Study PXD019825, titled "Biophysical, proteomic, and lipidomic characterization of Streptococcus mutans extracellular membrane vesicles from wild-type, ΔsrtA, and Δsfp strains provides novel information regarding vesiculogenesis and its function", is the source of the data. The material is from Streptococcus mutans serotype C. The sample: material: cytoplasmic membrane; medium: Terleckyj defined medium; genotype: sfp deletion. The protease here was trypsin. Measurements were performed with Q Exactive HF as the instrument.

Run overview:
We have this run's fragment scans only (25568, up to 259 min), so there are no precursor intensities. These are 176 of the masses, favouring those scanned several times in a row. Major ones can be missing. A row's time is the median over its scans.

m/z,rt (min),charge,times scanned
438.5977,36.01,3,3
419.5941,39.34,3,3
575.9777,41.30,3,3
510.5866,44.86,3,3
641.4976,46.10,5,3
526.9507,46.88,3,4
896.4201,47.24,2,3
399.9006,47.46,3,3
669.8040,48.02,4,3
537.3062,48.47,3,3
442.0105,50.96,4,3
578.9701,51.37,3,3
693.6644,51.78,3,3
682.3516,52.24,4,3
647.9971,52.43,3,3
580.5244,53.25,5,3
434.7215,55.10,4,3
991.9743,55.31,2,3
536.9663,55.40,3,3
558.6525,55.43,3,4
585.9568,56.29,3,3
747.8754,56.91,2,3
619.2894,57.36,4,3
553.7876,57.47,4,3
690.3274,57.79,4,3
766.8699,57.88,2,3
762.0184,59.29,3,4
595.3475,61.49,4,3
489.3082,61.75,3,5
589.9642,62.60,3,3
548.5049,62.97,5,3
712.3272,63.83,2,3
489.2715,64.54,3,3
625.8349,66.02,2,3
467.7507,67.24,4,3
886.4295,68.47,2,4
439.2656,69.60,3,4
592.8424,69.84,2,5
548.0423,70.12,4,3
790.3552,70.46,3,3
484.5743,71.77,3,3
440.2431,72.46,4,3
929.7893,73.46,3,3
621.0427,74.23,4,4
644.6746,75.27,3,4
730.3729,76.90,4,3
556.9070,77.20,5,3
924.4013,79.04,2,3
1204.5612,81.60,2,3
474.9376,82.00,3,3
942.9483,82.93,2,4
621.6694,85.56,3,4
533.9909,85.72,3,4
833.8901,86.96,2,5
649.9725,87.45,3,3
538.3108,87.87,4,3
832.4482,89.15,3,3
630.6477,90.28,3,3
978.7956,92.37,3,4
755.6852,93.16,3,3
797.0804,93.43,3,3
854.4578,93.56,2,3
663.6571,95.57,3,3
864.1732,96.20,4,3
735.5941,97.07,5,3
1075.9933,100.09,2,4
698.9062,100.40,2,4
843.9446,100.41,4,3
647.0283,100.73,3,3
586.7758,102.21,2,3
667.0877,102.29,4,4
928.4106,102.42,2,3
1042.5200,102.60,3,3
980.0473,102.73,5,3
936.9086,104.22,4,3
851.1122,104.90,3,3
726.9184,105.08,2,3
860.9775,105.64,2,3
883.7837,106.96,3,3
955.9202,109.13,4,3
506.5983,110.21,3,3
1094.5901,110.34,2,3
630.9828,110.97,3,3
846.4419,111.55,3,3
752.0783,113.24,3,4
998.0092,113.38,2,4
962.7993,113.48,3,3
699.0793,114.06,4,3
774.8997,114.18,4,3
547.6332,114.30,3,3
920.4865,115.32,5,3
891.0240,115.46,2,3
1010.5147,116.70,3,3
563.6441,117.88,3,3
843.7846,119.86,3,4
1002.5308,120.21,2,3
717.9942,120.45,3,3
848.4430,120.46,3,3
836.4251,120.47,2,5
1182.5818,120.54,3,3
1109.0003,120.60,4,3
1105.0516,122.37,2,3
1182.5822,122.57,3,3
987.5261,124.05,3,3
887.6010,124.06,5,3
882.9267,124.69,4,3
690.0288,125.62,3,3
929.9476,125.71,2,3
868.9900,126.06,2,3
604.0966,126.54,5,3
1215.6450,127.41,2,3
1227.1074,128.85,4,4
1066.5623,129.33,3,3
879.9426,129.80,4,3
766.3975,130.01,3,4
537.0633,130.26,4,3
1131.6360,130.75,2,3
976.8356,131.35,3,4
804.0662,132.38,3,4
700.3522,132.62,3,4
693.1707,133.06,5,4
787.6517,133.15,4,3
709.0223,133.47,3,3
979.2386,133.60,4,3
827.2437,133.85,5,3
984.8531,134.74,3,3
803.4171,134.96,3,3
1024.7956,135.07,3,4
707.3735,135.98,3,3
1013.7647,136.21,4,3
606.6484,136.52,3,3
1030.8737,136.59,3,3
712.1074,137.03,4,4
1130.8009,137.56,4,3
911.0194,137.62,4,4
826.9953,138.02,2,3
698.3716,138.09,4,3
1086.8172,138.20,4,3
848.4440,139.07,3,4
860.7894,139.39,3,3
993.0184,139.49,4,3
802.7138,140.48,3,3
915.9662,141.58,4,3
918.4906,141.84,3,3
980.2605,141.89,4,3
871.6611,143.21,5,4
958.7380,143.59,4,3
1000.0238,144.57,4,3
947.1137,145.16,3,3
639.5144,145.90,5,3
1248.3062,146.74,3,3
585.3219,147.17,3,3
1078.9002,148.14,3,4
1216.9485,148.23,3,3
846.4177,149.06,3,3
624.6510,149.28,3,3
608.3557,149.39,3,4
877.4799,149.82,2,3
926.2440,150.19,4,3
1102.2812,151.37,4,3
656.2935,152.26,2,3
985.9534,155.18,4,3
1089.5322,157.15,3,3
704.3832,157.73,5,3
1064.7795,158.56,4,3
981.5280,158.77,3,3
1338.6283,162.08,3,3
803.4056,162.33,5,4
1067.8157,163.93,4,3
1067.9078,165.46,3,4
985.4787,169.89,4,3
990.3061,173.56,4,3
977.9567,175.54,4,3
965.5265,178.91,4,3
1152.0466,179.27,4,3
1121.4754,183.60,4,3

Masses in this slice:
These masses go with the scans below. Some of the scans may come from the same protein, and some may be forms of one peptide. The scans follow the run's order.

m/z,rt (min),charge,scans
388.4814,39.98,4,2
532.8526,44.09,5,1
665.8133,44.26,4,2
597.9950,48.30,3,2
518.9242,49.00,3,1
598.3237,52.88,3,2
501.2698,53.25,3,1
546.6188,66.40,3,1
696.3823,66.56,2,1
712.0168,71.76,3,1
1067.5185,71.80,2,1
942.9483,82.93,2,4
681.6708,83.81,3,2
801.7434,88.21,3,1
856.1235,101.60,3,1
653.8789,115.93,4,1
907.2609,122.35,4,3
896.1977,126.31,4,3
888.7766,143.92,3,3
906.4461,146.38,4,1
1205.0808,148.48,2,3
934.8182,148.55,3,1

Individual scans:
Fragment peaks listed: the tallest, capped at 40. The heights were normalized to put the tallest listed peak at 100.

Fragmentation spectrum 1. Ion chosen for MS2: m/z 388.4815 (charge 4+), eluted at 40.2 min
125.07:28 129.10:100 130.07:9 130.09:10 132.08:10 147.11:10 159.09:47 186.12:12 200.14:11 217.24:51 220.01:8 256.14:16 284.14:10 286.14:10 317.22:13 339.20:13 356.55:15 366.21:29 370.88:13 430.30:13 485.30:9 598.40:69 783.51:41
What it could be:
#1 KAPSTPWGKPALGLK	99%
Protein: Large ribosomal subunit protein uL2 (rplB, A0AAX1K108)
Matched peaks: y1-H2O 129.10 | y1-NH3 130.09 | y1 147.11 | W immonium 159.09 | GK internal 186.12 | b2 200.14 | PW-CO internal 256.14 | PW internal 284.14 | PST internal 286.14 | y3 317.22 | PALG internal 339.20 | b4-H2O 366.21 | y4 430.30 | y9++ 485.30 | y6 598.40 | y8 783.51

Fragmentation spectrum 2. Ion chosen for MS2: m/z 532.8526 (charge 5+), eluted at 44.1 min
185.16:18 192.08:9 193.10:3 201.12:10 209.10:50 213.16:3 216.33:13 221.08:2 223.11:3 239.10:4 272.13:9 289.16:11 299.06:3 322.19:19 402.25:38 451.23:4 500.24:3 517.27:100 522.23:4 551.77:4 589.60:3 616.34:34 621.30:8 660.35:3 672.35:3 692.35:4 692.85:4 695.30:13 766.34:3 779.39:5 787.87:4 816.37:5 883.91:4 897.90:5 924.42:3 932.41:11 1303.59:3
What it could be:
#1 AHLEEDAGKNTHGVDGYSYVDLNR	99%
Protein: a variant or close relative of Aspartyl/glutamyl-tRNA(Asn/Gln) amidotransferase subunit B (gatB, Q8DSG6)
Matched peaks: b2 209.10 | y2-NH3 272.13 | y2 289.16 | b3 322.19 | y3 402.25 | b4 451.23 | y4-NH3 500.24 | y4 517.27 | y5 616.34 | b6 695.30 | b7 766.34 | b15++ 787.87 | b16++ 816.37 | b17++ 897.90 | b18-H2O++ 932.41 | b12 1303.59

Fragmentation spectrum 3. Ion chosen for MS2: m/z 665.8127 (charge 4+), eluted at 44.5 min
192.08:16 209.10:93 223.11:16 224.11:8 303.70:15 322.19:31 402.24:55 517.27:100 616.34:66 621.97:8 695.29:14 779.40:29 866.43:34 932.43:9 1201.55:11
Same neutral mass as scan 2, in a different charge state and at about the same time. Recurring here: that scan's b2, b3, b6, y3, y4 and y5.
What it could be:
#1 AHLEEDAGKNTHGVDGYSYVDLNR	90%
Protein: a variant or close relative of Aspartyl/glutamyl-tRNA(Asn/Gln) amidotransferase subunit B (gatB, Q8DSG6)
Matched peaks: b2 209.10 | b3 322.19 | y3 402.24 | y4 517.27 | y5 616.34 | b6 695.29 | y6 779.40 | y7 866.43 | b18-H2O++ 932.43 | y10 1201.55

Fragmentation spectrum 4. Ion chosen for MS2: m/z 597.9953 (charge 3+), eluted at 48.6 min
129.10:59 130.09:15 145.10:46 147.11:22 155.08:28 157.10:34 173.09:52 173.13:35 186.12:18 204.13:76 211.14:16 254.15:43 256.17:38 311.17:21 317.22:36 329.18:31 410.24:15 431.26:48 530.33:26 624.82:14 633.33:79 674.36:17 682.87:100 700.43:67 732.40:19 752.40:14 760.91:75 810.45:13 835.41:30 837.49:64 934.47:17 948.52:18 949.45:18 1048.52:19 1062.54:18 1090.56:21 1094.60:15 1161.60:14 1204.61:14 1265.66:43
What it could be:
#1 ATVGVVGNEQHGLVNLGK	99%
Protein: Large ribosomal subunit protein uL2 (rplB, A0AAX1K108)
Matched peaks: y1-H2O 129.10 | y1-NH3 130.09 | a2 145.10 | y1 147.11 | b2-H2O 155.08 | VG internal 157.10 | b2 173.09 | y2-H2O 186.12 | y2 204.13 | b3-H2O 254.15 | VGV internal 256.17 | b4-H2O 311.17 | y3 317.22 | b4 329.18 | b5-H2O 410.24 | y4 431.26 | y5 530.33 | y12-NH3++ 624.82 | y12++ 633.33 | y13-NH3++ 674.36 | y13++ 682.87 | y7 700.43 | y14++ 732.40 | y15-NH3++ 752.40 | y15++ 760.91 | y16++ 810.45 | y8 837.49 | y9-NH3 948.52 | y10 1094.60 | y12 1265.66

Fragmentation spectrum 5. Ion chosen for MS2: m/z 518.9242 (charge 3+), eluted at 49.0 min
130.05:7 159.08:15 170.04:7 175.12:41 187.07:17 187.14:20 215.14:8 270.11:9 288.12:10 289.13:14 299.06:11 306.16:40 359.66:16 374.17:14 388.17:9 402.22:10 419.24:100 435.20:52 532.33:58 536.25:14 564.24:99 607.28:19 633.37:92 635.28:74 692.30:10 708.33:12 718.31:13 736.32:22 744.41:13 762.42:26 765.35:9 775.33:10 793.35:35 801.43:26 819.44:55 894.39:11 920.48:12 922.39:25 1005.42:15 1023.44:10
What it could be:
#1 RYDEATGETLLMR	99%
Protein: Aspartyl/glutamyl-tRNA(Asn/Gln) amidotransferase subunit B (gatB, Q8DSG6)
Matched peaks: TG internal 159.08 | y1 175.12 | GE internal 187.07 | TL-CO internal 187.14 | TL internal 215.14 | TGE-H2O internal 270.11 | TGE internal 288.12 | y2-NH3 289.13 | y2 306.16 | b6-H2O++ 359.66 | b7-H2O++ 388.17 | y3-NH3 402.22 | y3 419.24 | b3 435.20 | y4 532.33 | a4 536.25 | b4 564.24 | a5 607.28 | y5 633.37 | b5 635.28 | a6 708.33 | b6-H2O 718.31 | b6 736.32 | y6-H2O 744.41 | y6 762.42 | a7 765.35 | b7-H2O 775.33 | b7 793.35 | y7-H2O 801.43 | y7 819.44 | a8 894.39 | y8 920.48 | b8 922.39 | b9-H2O 1005.42 | b9 1023.44

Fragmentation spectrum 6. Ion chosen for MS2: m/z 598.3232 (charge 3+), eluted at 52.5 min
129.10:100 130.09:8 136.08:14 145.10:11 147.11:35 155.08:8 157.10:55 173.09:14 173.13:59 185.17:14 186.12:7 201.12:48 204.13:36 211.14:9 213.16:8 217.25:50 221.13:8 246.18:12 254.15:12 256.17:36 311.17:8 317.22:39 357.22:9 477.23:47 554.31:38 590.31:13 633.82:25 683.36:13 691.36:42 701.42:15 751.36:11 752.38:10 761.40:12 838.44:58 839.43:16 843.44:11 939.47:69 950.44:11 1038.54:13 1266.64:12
Against scan 4, the neutral mass is about 0.98 Da heavier. The peaks in common include that scan's b2, y1, y2 and y3. Moved by the same mass, divided by the ion's charge: scan 4's y7 to 701.42, y12 to 1266.64, y12++ to 633.82, y13++ to 683.36, y15++ to 761.40.
What it could be:
#1 ATVGVVGNEQHGLVN[+0.9840]LGK	85%
Protein: Large ribosomal subunit protein uL2 (rplB, A0AAX1K108)
Matched peaks: y1-H2O 129.10 | y1-NH3 130.09 | a2 145.10 | y1 147.11 | b2-H2O 155.08 | b2 173.09 | y2-H2O 186.12 | y2 204.13 | b3-H2O 254.15 | VGV internal 256.17 | b4-H2O 311.17 | y3 317.22 | TVGV internal 357.22 | y12++ 633.82 | y13++ 683.36 | y7 701.42 | y15++ 761.40 | y12 1266.64

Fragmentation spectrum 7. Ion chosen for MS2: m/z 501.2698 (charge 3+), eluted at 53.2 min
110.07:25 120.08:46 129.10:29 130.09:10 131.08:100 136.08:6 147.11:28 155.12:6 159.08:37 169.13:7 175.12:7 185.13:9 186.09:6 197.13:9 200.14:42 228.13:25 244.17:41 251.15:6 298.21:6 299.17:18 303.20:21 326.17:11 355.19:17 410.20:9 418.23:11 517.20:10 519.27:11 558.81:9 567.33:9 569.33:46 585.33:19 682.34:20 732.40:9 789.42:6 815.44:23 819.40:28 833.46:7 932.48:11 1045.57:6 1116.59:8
What it could be:
#1 SANIALIHYTDGVK	99%
Protein: Large ribosomal subunit protein uL2 (rplB, A0AAX1K108)
Matched peaks: H immonium 110.07 | y1-H2O 129.10 | y1-NH3 130.09 | a2 131.08 | Y immonium 136.08 | y1 147.11 | b2 159.08 | IA internal 185.13 | AN internal 186.09 | NI-CO internal 200.14 | NI internal 228.13 | IH internal 251.15 | IAL internal 298.21 | ANI internal 299.17 | y3 303.20 | y7++ 410.20 | y4 418.23 | HYTD internal 517.20 | y5 519.27 | y10++ 558.81 | y6 682.34 | y7 819.40 | y8 932.48 | y9 1045.57 | y10 1116.59

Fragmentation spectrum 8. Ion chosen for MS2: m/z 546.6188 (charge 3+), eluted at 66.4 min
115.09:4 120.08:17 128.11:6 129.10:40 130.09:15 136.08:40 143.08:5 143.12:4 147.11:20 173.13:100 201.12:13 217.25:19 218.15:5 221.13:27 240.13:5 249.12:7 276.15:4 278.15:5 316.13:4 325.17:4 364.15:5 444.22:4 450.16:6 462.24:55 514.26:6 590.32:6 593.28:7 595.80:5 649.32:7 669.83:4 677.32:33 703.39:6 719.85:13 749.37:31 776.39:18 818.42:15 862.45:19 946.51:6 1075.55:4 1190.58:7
What it could be:
#1 KVN[+0.9840]GNYVIGVMPSMK	75%
#2 KVNGN[+0.9840]YVIGVMPSMK	20%
Protein: Eep protein-like protein (SMU_1784c, Q8DSJ8)
Matched peaks, taking the likeliest candidate: y1-H2O 129.10 | y1-NH3 130.09 | Y immonium 136.08 | y1 147.11 | b5-NH3++ 249.12 | y2 278.15 | MPS internal 316.13 | y4-H2O 444.22 | N[+0.9840]GNY internal 450.16 | y4 462.24 | b5 514.26 | y5 593.28 | b6 677.32 | y7 749.37 | b7 776.39 | y8 862.45 | b9 946.51

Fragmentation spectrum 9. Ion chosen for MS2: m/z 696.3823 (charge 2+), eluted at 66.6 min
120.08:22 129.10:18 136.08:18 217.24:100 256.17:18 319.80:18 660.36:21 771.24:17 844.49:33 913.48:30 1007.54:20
What it could be:
#1 AAIEYALANNLTK	90%
Protein: Isocitrate dehydrogenase [NADP] (icd, Q59940)
Matched peaks: y1-H2O 129.10 | Y immonium 136.08 | b3 256.17 | y6 660.36 | y8 844.49 | y9 1007.54

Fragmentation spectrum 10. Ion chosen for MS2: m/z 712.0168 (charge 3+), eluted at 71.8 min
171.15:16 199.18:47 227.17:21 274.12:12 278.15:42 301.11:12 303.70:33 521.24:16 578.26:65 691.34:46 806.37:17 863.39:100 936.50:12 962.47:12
What it could be:
#1 IIAGTGTIGEDGSVGDIGGADMK	90%
Protein: PDZ domain-containing protein (IGS65_005330, A0AAX1K0X9)
Matched peaks: a2 199.18 | b2 227.17 | y2 278.15 | GGAD internal 301.11 | y5 521.24 | y6 578.26 | y7 691.34 | y8 806.37 | y9 863.39 | y10 962.47

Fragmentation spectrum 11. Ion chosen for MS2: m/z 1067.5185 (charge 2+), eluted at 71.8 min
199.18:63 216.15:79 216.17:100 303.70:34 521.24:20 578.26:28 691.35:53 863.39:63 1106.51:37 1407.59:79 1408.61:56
The same neutral mass as scan 10, at another charge and at about the same time. Shared peaks include scan 10's y5, y6, y7 and y9.
What it could be:
#1 IIAGTGTIGEDGSVGDIGGADMK	90%
Protein: PDZ domain-containing protein (IGS65_005330, A0AAX1K0X9)
Matched peaks: a2 199.18 | y5 521.24 | y6 578.26 | y7 691.35 | y9 863.39 | y12 1106.51

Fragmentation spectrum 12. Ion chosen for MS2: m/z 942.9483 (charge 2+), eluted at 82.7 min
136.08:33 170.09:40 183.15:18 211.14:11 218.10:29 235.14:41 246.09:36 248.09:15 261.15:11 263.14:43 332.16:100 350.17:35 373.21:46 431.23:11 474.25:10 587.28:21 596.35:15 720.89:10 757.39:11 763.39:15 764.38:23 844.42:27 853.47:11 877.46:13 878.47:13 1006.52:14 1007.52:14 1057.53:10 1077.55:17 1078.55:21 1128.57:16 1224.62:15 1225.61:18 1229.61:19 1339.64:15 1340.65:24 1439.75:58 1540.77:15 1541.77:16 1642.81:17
What it could be:
#1 NMTSLDFAEITTSTPEK	90%
Protein: Large ribosomal subunit protein uL2 (rplB, A0AAX1K108)
Matched peaks: a2 218.10 | b2 246.09 | y3 373.21 | y4 474.25 | y7 763.39

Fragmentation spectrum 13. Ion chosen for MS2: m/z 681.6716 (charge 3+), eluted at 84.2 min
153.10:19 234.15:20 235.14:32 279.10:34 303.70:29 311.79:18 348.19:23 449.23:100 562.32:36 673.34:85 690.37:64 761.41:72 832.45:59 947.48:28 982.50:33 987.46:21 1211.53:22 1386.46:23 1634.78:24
What it could be:
#1 YVNDLGLSAYDAAQLTNSK	90%
Protein: a variant or close relative of Aspartyl/glutamyl-tRNA(Asn/Gln) amidotransferase subunit B (gatB, Q8DSG6)
Matched peaks: y2 234.15 | a2 235.14 | YD internal 279.10 | y3 348.19 | y4 449.23 | y5 562.32 | y6-NH3 673.34 | y6 690.37 | y7 761.41 | y8 832.45 | y9 947.48 | b11 1211.53

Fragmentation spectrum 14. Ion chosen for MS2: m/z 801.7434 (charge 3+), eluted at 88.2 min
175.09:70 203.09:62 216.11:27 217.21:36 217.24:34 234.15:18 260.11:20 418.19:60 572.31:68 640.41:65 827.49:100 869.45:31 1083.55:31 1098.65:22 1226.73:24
What it could be:
#1 MAGWGEDTSEIKTGIPAALTLNK	60%
Protein: Eep protein-like protein (SMU_1784c, Q8DSJ8), if the peptide is right
Matched peaks: a2 175.09 | b2 203.09 | b3 260.11 | y8 827.49 | y11 1098.65 | y12 1226.73

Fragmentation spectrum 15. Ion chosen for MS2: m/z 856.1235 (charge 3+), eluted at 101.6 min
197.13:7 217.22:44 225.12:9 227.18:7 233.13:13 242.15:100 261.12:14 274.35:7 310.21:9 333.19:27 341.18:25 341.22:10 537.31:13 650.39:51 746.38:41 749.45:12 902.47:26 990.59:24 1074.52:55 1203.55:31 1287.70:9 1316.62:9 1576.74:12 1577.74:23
What it could be:
#1 LQVPDKPVIPYIEGDGVGQDIWK	90%
Protein: Isocitrate dehydrogenase [NADP] (icd, Q59940)
Matched peaks: VP internal 197.13 | b2-NH3 225.12 | PY-CO internal 233.13 | b2 242.15 | PY internal 261.12 | PVI internal 310.21 | y2 333.19 | PDK internal 341.18 | b3 341.22 | y6 746.38 | y8 902.47 | b9 990.59 | y10 1074.52 | y11 1203.55 | y12 1316.62 | y14 1576.74 | y14 isotope 1577.74

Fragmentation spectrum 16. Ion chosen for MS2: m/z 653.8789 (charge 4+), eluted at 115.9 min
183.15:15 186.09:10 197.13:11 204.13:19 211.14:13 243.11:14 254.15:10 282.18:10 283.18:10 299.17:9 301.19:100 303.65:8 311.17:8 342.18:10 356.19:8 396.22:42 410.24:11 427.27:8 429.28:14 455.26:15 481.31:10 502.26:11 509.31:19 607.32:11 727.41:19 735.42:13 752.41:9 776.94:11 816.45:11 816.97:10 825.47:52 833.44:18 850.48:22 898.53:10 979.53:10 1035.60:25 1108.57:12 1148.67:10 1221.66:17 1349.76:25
What it could be:
#1 VGNALPLANIPVGTFIHNIELKPGK	99%
Protein: Large ribosomal subunit protein uL2 (rplB, A0AAX1K108)
Matched peaks: LP-CO internal 183.15 | NA internal 186.09 | PV internal 197.13 | y2 204.13 | LP internal 211.14 | GNA internal 243.11 | PVG internal 254.15 | ALP internal 282.18 | y3-H2O 283.18 | NAL internal 299.17 | y3 301.19 | b4 342.18 | GNAL internal 356.19 | NALP internal 396.22 | a5 427.27 | y4 429.28 | b5 455.26 | PVGTF internal 502.26 | PLANI internal 509.31 | y13++ 727.41 | y14++ 776.94 | y15++ 825.47 | b9-NH3 833.44 | b9 850.48 | y8 898.53 | y9 1035.60 | y10 1148.67

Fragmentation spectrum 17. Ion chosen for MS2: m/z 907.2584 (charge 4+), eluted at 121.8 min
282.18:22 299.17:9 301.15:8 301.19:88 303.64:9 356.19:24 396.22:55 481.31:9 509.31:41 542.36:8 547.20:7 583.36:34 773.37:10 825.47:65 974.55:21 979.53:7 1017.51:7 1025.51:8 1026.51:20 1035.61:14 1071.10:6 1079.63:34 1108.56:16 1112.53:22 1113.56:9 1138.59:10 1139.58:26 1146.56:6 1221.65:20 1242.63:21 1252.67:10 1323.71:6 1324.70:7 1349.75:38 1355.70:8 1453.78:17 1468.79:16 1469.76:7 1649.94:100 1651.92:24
Against scan 16, this peptide measures about 1013.52 Da heavier. Recurring here: that scan's y3, y9 and y15++. Shifted by that mass: scan 16's b4 to 1355.70 (b14 here), b5 to 1468.79 (b15 here).
What it could be:
#1 IISGSEADIKVGNALPLANIPVGTFIHNIELKPGK	60%
Protein: Large ribosomal subunit protein uL2 (rplB, A0AAX1K108), if the peptide is right
Matched peaks: ALP internal 282.18 | NAL internal 299.17 | y3 301.19 | GNAL internal 356.19 | NALP internal 396.22 | PLANI internal 509.31 | y5 542.36 | b8 773.37 | y15++ 825.47 | y18++ 974.55 | y9 1035.61 | y20-NH3++ 1071.10 | y20++ 1079.63 | b14 1355.70 | b15 1468.79 | y15 1649.94

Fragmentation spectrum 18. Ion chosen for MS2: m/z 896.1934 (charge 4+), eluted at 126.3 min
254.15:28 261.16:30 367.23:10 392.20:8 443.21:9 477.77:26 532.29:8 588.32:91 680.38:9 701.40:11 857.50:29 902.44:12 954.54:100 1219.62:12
What it could be:
#1 IFSPAPAHFGEDPNANTNIVDWSFPGVLPVMNK	60%
Protein: Aspartyl/glutamyl-tRNA(Asn/Gln) amidotransferase subunit B (gatB, Q8DSG6), if the peptide is right
Matched peaks: PGV internal 254.15 | b2 261.16 | PGVL internal 367.23 | y3 392.20 | y9++ 477.77 | y5 588.32 | y6 701.40 | y8 857.50 | y9 954.54

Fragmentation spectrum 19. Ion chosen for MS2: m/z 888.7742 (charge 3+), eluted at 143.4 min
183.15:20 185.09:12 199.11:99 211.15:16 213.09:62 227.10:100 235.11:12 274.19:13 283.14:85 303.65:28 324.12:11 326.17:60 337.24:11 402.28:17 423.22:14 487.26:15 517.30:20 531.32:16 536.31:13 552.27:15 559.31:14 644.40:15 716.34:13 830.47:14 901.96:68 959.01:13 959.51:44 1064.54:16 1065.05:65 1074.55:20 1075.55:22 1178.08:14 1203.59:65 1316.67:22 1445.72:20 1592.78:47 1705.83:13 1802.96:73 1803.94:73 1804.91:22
What it could be:
#1 YFPEPDLPIFEIEDEWIEKVR	90%
Protein: Aspartyl/glutamyl-tRNA(Asn/Gln) amidotransferase subunit B (gatB, Q8DSG6)
Matched peaks: y2 274.19 | a2 283.14 | PDL internal 326.17 | y3 402.28 | PDLP internal 423.22 | y4 531.32 | y5 644.40 | y6 830.47 | y14++ 901.96 | y7 959.51 | y17++ 1064.54 | y8 1074.55 | y8 isotope 1075.55 | y9 1203.59 | y10 1316.67 | y11 1445.72 | y12 1592.78 | b14 1705.83 | y14 1802.96

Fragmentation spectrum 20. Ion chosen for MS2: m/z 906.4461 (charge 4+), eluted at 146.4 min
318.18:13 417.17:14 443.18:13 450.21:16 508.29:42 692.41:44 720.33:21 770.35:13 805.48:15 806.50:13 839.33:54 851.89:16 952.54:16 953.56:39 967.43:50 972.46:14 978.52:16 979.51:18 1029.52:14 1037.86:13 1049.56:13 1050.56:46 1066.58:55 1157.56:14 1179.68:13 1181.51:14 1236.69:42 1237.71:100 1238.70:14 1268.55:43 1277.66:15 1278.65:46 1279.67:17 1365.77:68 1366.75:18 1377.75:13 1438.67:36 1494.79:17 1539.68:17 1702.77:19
What it could be:
#1 SPEEAYAYLTALKEIIQYTGISDVKMEEGSMR	90%
Protein: Aspartyl/glutamyl-tRNA(Asn/Gln) amidotransferase subunit B (gatB, Q8DSG6)
Matched peaks: b4 443.18 | y4 450.21 | y14++ 770.35 | y7 839.33 | y15++ 851.89 | y8 967.43 | y17++ 972.46 | y20++ 1157.56 | y10 1181.51 | y11 1268.55 | y13 1438.67 | y14 1539.68 | y15 1702.77

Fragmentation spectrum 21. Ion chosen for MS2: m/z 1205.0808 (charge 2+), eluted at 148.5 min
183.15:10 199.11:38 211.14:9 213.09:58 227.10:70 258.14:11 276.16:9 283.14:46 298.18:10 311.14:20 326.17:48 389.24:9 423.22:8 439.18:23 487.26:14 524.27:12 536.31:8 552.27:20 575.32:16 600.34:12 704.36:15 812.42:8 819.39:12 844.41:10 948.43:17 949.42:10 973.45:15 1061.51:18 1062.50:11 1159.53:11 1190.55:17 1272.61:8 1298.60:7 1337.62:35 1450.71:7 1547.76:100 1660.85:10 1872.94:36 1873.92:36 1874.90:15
Compared with scan 19, this peptide measures about 255.15 Da lighter. Moved by the same mass: scan 19's y6 to 575.32 (y4 here), y7 to 704.36 (y5 here), y8 to 819.39 (y6 here), y9 to 948.43 (y7 here), y10 to 1061.51 (y8 here).
What it could be:
#1 YFPEPDLPIFEIEDEWIEK	99%
Protein: Aspartyl/glutamyl-tRNA(Asn/Gln) amidotransferase subunit B (gatB, Q8DSG6)
Matched peaks: LP-CO internal 183.15 | PE-CO internal 199.11 | LP internal 211.14 | PD internal 213.09 | PE internal 227.10 | y2-H2O 258.14 | y2 276.16 | a2 283.14 | b2 311.14 | PDL internal 326.17 | y3 389.24 | PDLP internal 423.22 | PEPD internal 439.18 | PIFE internal 487.26 | PDLPI internal 536.31 | PEPDL internal 552.27 | y4 575.32 | PIFEI internal 600.34 | y5 704.36 | y6 819.39 | y7 948.43 | y8 1061.51 | y9 1190.55 | y10 1337.62 | y11 1450.71 | y12 1547.76 | y13 1660.85 | y15 1872.94

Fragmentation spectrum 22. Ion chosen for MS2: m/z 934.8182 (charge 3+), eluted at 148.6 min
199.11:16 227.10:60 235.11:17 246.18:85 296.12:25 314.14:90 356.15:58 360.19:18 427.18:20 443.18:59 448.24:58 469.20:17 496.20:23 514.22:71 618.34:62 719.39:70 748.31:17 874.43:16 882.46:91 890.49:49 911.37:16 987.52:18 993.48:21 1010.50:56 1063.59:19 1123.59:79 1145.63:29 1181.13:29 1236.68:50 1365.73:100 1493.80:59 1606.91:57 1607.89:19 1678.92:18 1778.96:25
Compared with scan 20, this peptide measures about 820.32 Da lighter. The peaks in common include that scan's b4. Moved by the same mass: that scan's y11 to 448.24 (y4 here), y13 to 618.34 (y6 here), y15 to 882.46 (y8 here).
What it could be:
#1 SPEEAYAYLTALKEIIQYTGISDVK	99%
Protein: Aspartyl/glutamyl-tRNA(Asn/Gln) amidotransferase subunit B (gatB, Q8DSG6)
Matched peaks: PE-CO internal 199.11 | PE internal 227.10 | AY internal 235.11 | y2 246.18 | b3-H2O 296.12 | b3 314.14 | PEE internal 356.15 | PEEA internal 427.18 | b4 443.18 | y4 448.24 | b5-H2O 496.20 | b5 514.22 | y6 618.34 | y7 719.39 | b7 748.31 | y8 882.46 | b8 911.37 | y9-NH3 993.48 | y9 1010.50 | y19++ 1063.59 | y10 1123.59 | y11 1236.68 | y12 1365.73 | y13 1493.80 | y14 1606.91 | y16 1778.96

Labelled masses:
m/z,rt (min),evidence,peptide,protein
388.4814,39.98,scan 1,KAPSTPWGKPALGLK,rplB
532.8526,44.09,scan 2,AHLEEDAGKNTHGVDGYSYVDLNR,a variant or close relative of gatB
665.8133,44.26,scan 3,AHLEEDAGKNTHGVDGYSYVDLNR,a variant or close relative of gatB
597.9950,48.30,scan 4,ATVGVVGNEQHGLVNLGK,rplB
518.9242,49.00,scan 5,RYDEATGETLLMR,gatB
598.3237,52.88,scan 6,ATVGVVGNEQHGLVN[+0.9840]LGK,rplB
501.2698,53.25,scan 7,SANIALIHYTDGVK,rplB
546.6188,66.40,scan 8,KVN[+0.9840]GNYVIGVMPSMK (site uncertain),Eep protein-like protein (Q8DSJ8)
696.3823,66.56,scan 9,AAIEYALANNLTK,icd
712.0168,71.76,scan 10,IIAGTGTIGEDGSVGDIGGADMK,PDZ domain-containing protein (A0AAX1K0X9)
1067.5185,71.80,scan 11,IIAGTGTIGEDGSVGDIGGADMK,PDZ domain-containing protein (A0AAX1K0X9)
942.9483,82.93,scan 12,NMTSLDFAEITTSTPEK,rplB
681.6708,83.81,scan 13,YVNDLGLSAYDAAQLTNSK,a variant or close relative of gatB
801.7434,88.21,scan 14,MAGWGEDTSEIKTGIPAALTLNK (uncertain),"Eep protein-like protein (Q8DSJ8), if the peptide is right"
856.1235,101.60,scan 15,LQVPDKPVIPYIEGDGVGQDIWK,icd
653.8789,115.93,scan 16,VGNALPLANIPVGTFIHNIELKPGK,rplB
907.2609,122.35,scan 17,IISGSEADIKVGNALPLANIPVGTFIHNIELKPGK (uncertain),"rplB, if the peptide is right"
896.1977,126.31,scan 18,IFSPAPAHFGEDPNANTNIVDWSFPGVLPVMNK (uncertain),"gatB, if the peptide is right"
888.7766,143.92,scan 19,YFPEPDLPIFEIEDEWIEKVR,gatB
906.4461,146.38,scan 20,SPEEAYAYLTALKEIIQYTGISDVKMEEGSMR,gatB
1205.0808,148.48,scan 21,YFPEPDLPIFEIEDEWIEK,gatB
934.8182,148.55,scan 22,SPEEAYAYLTALKEIIQYTGISDVK,gatB

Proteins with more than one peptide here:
- Scans 1, 4, 6, 7, 12 and 16: 5 peptides of Large ribosomal subunit protein uL2 (rplB, A0AAX1K108). These scans cover residues 15-31, 88-101, 126-150, 190-207 and 244-258 of its 277 residues. Scan 17 may belong here too.
- Scans 2, 3, 5, 13, 19, 20, 21 and 22: 7 peptides of Aspartyl/glutamyl-tRNA(Asn/Gln) amidotransferase subunit B (gatB, Q8DSG6) or of its close relatives. Scan 18 may belong here too.
- Scans 9 and 15: 2 peptides of Isocitrate dehydrogenase [NADP] (icd, Q59940). These scans cover residues 12-34 and 201-213 of its 393 residues.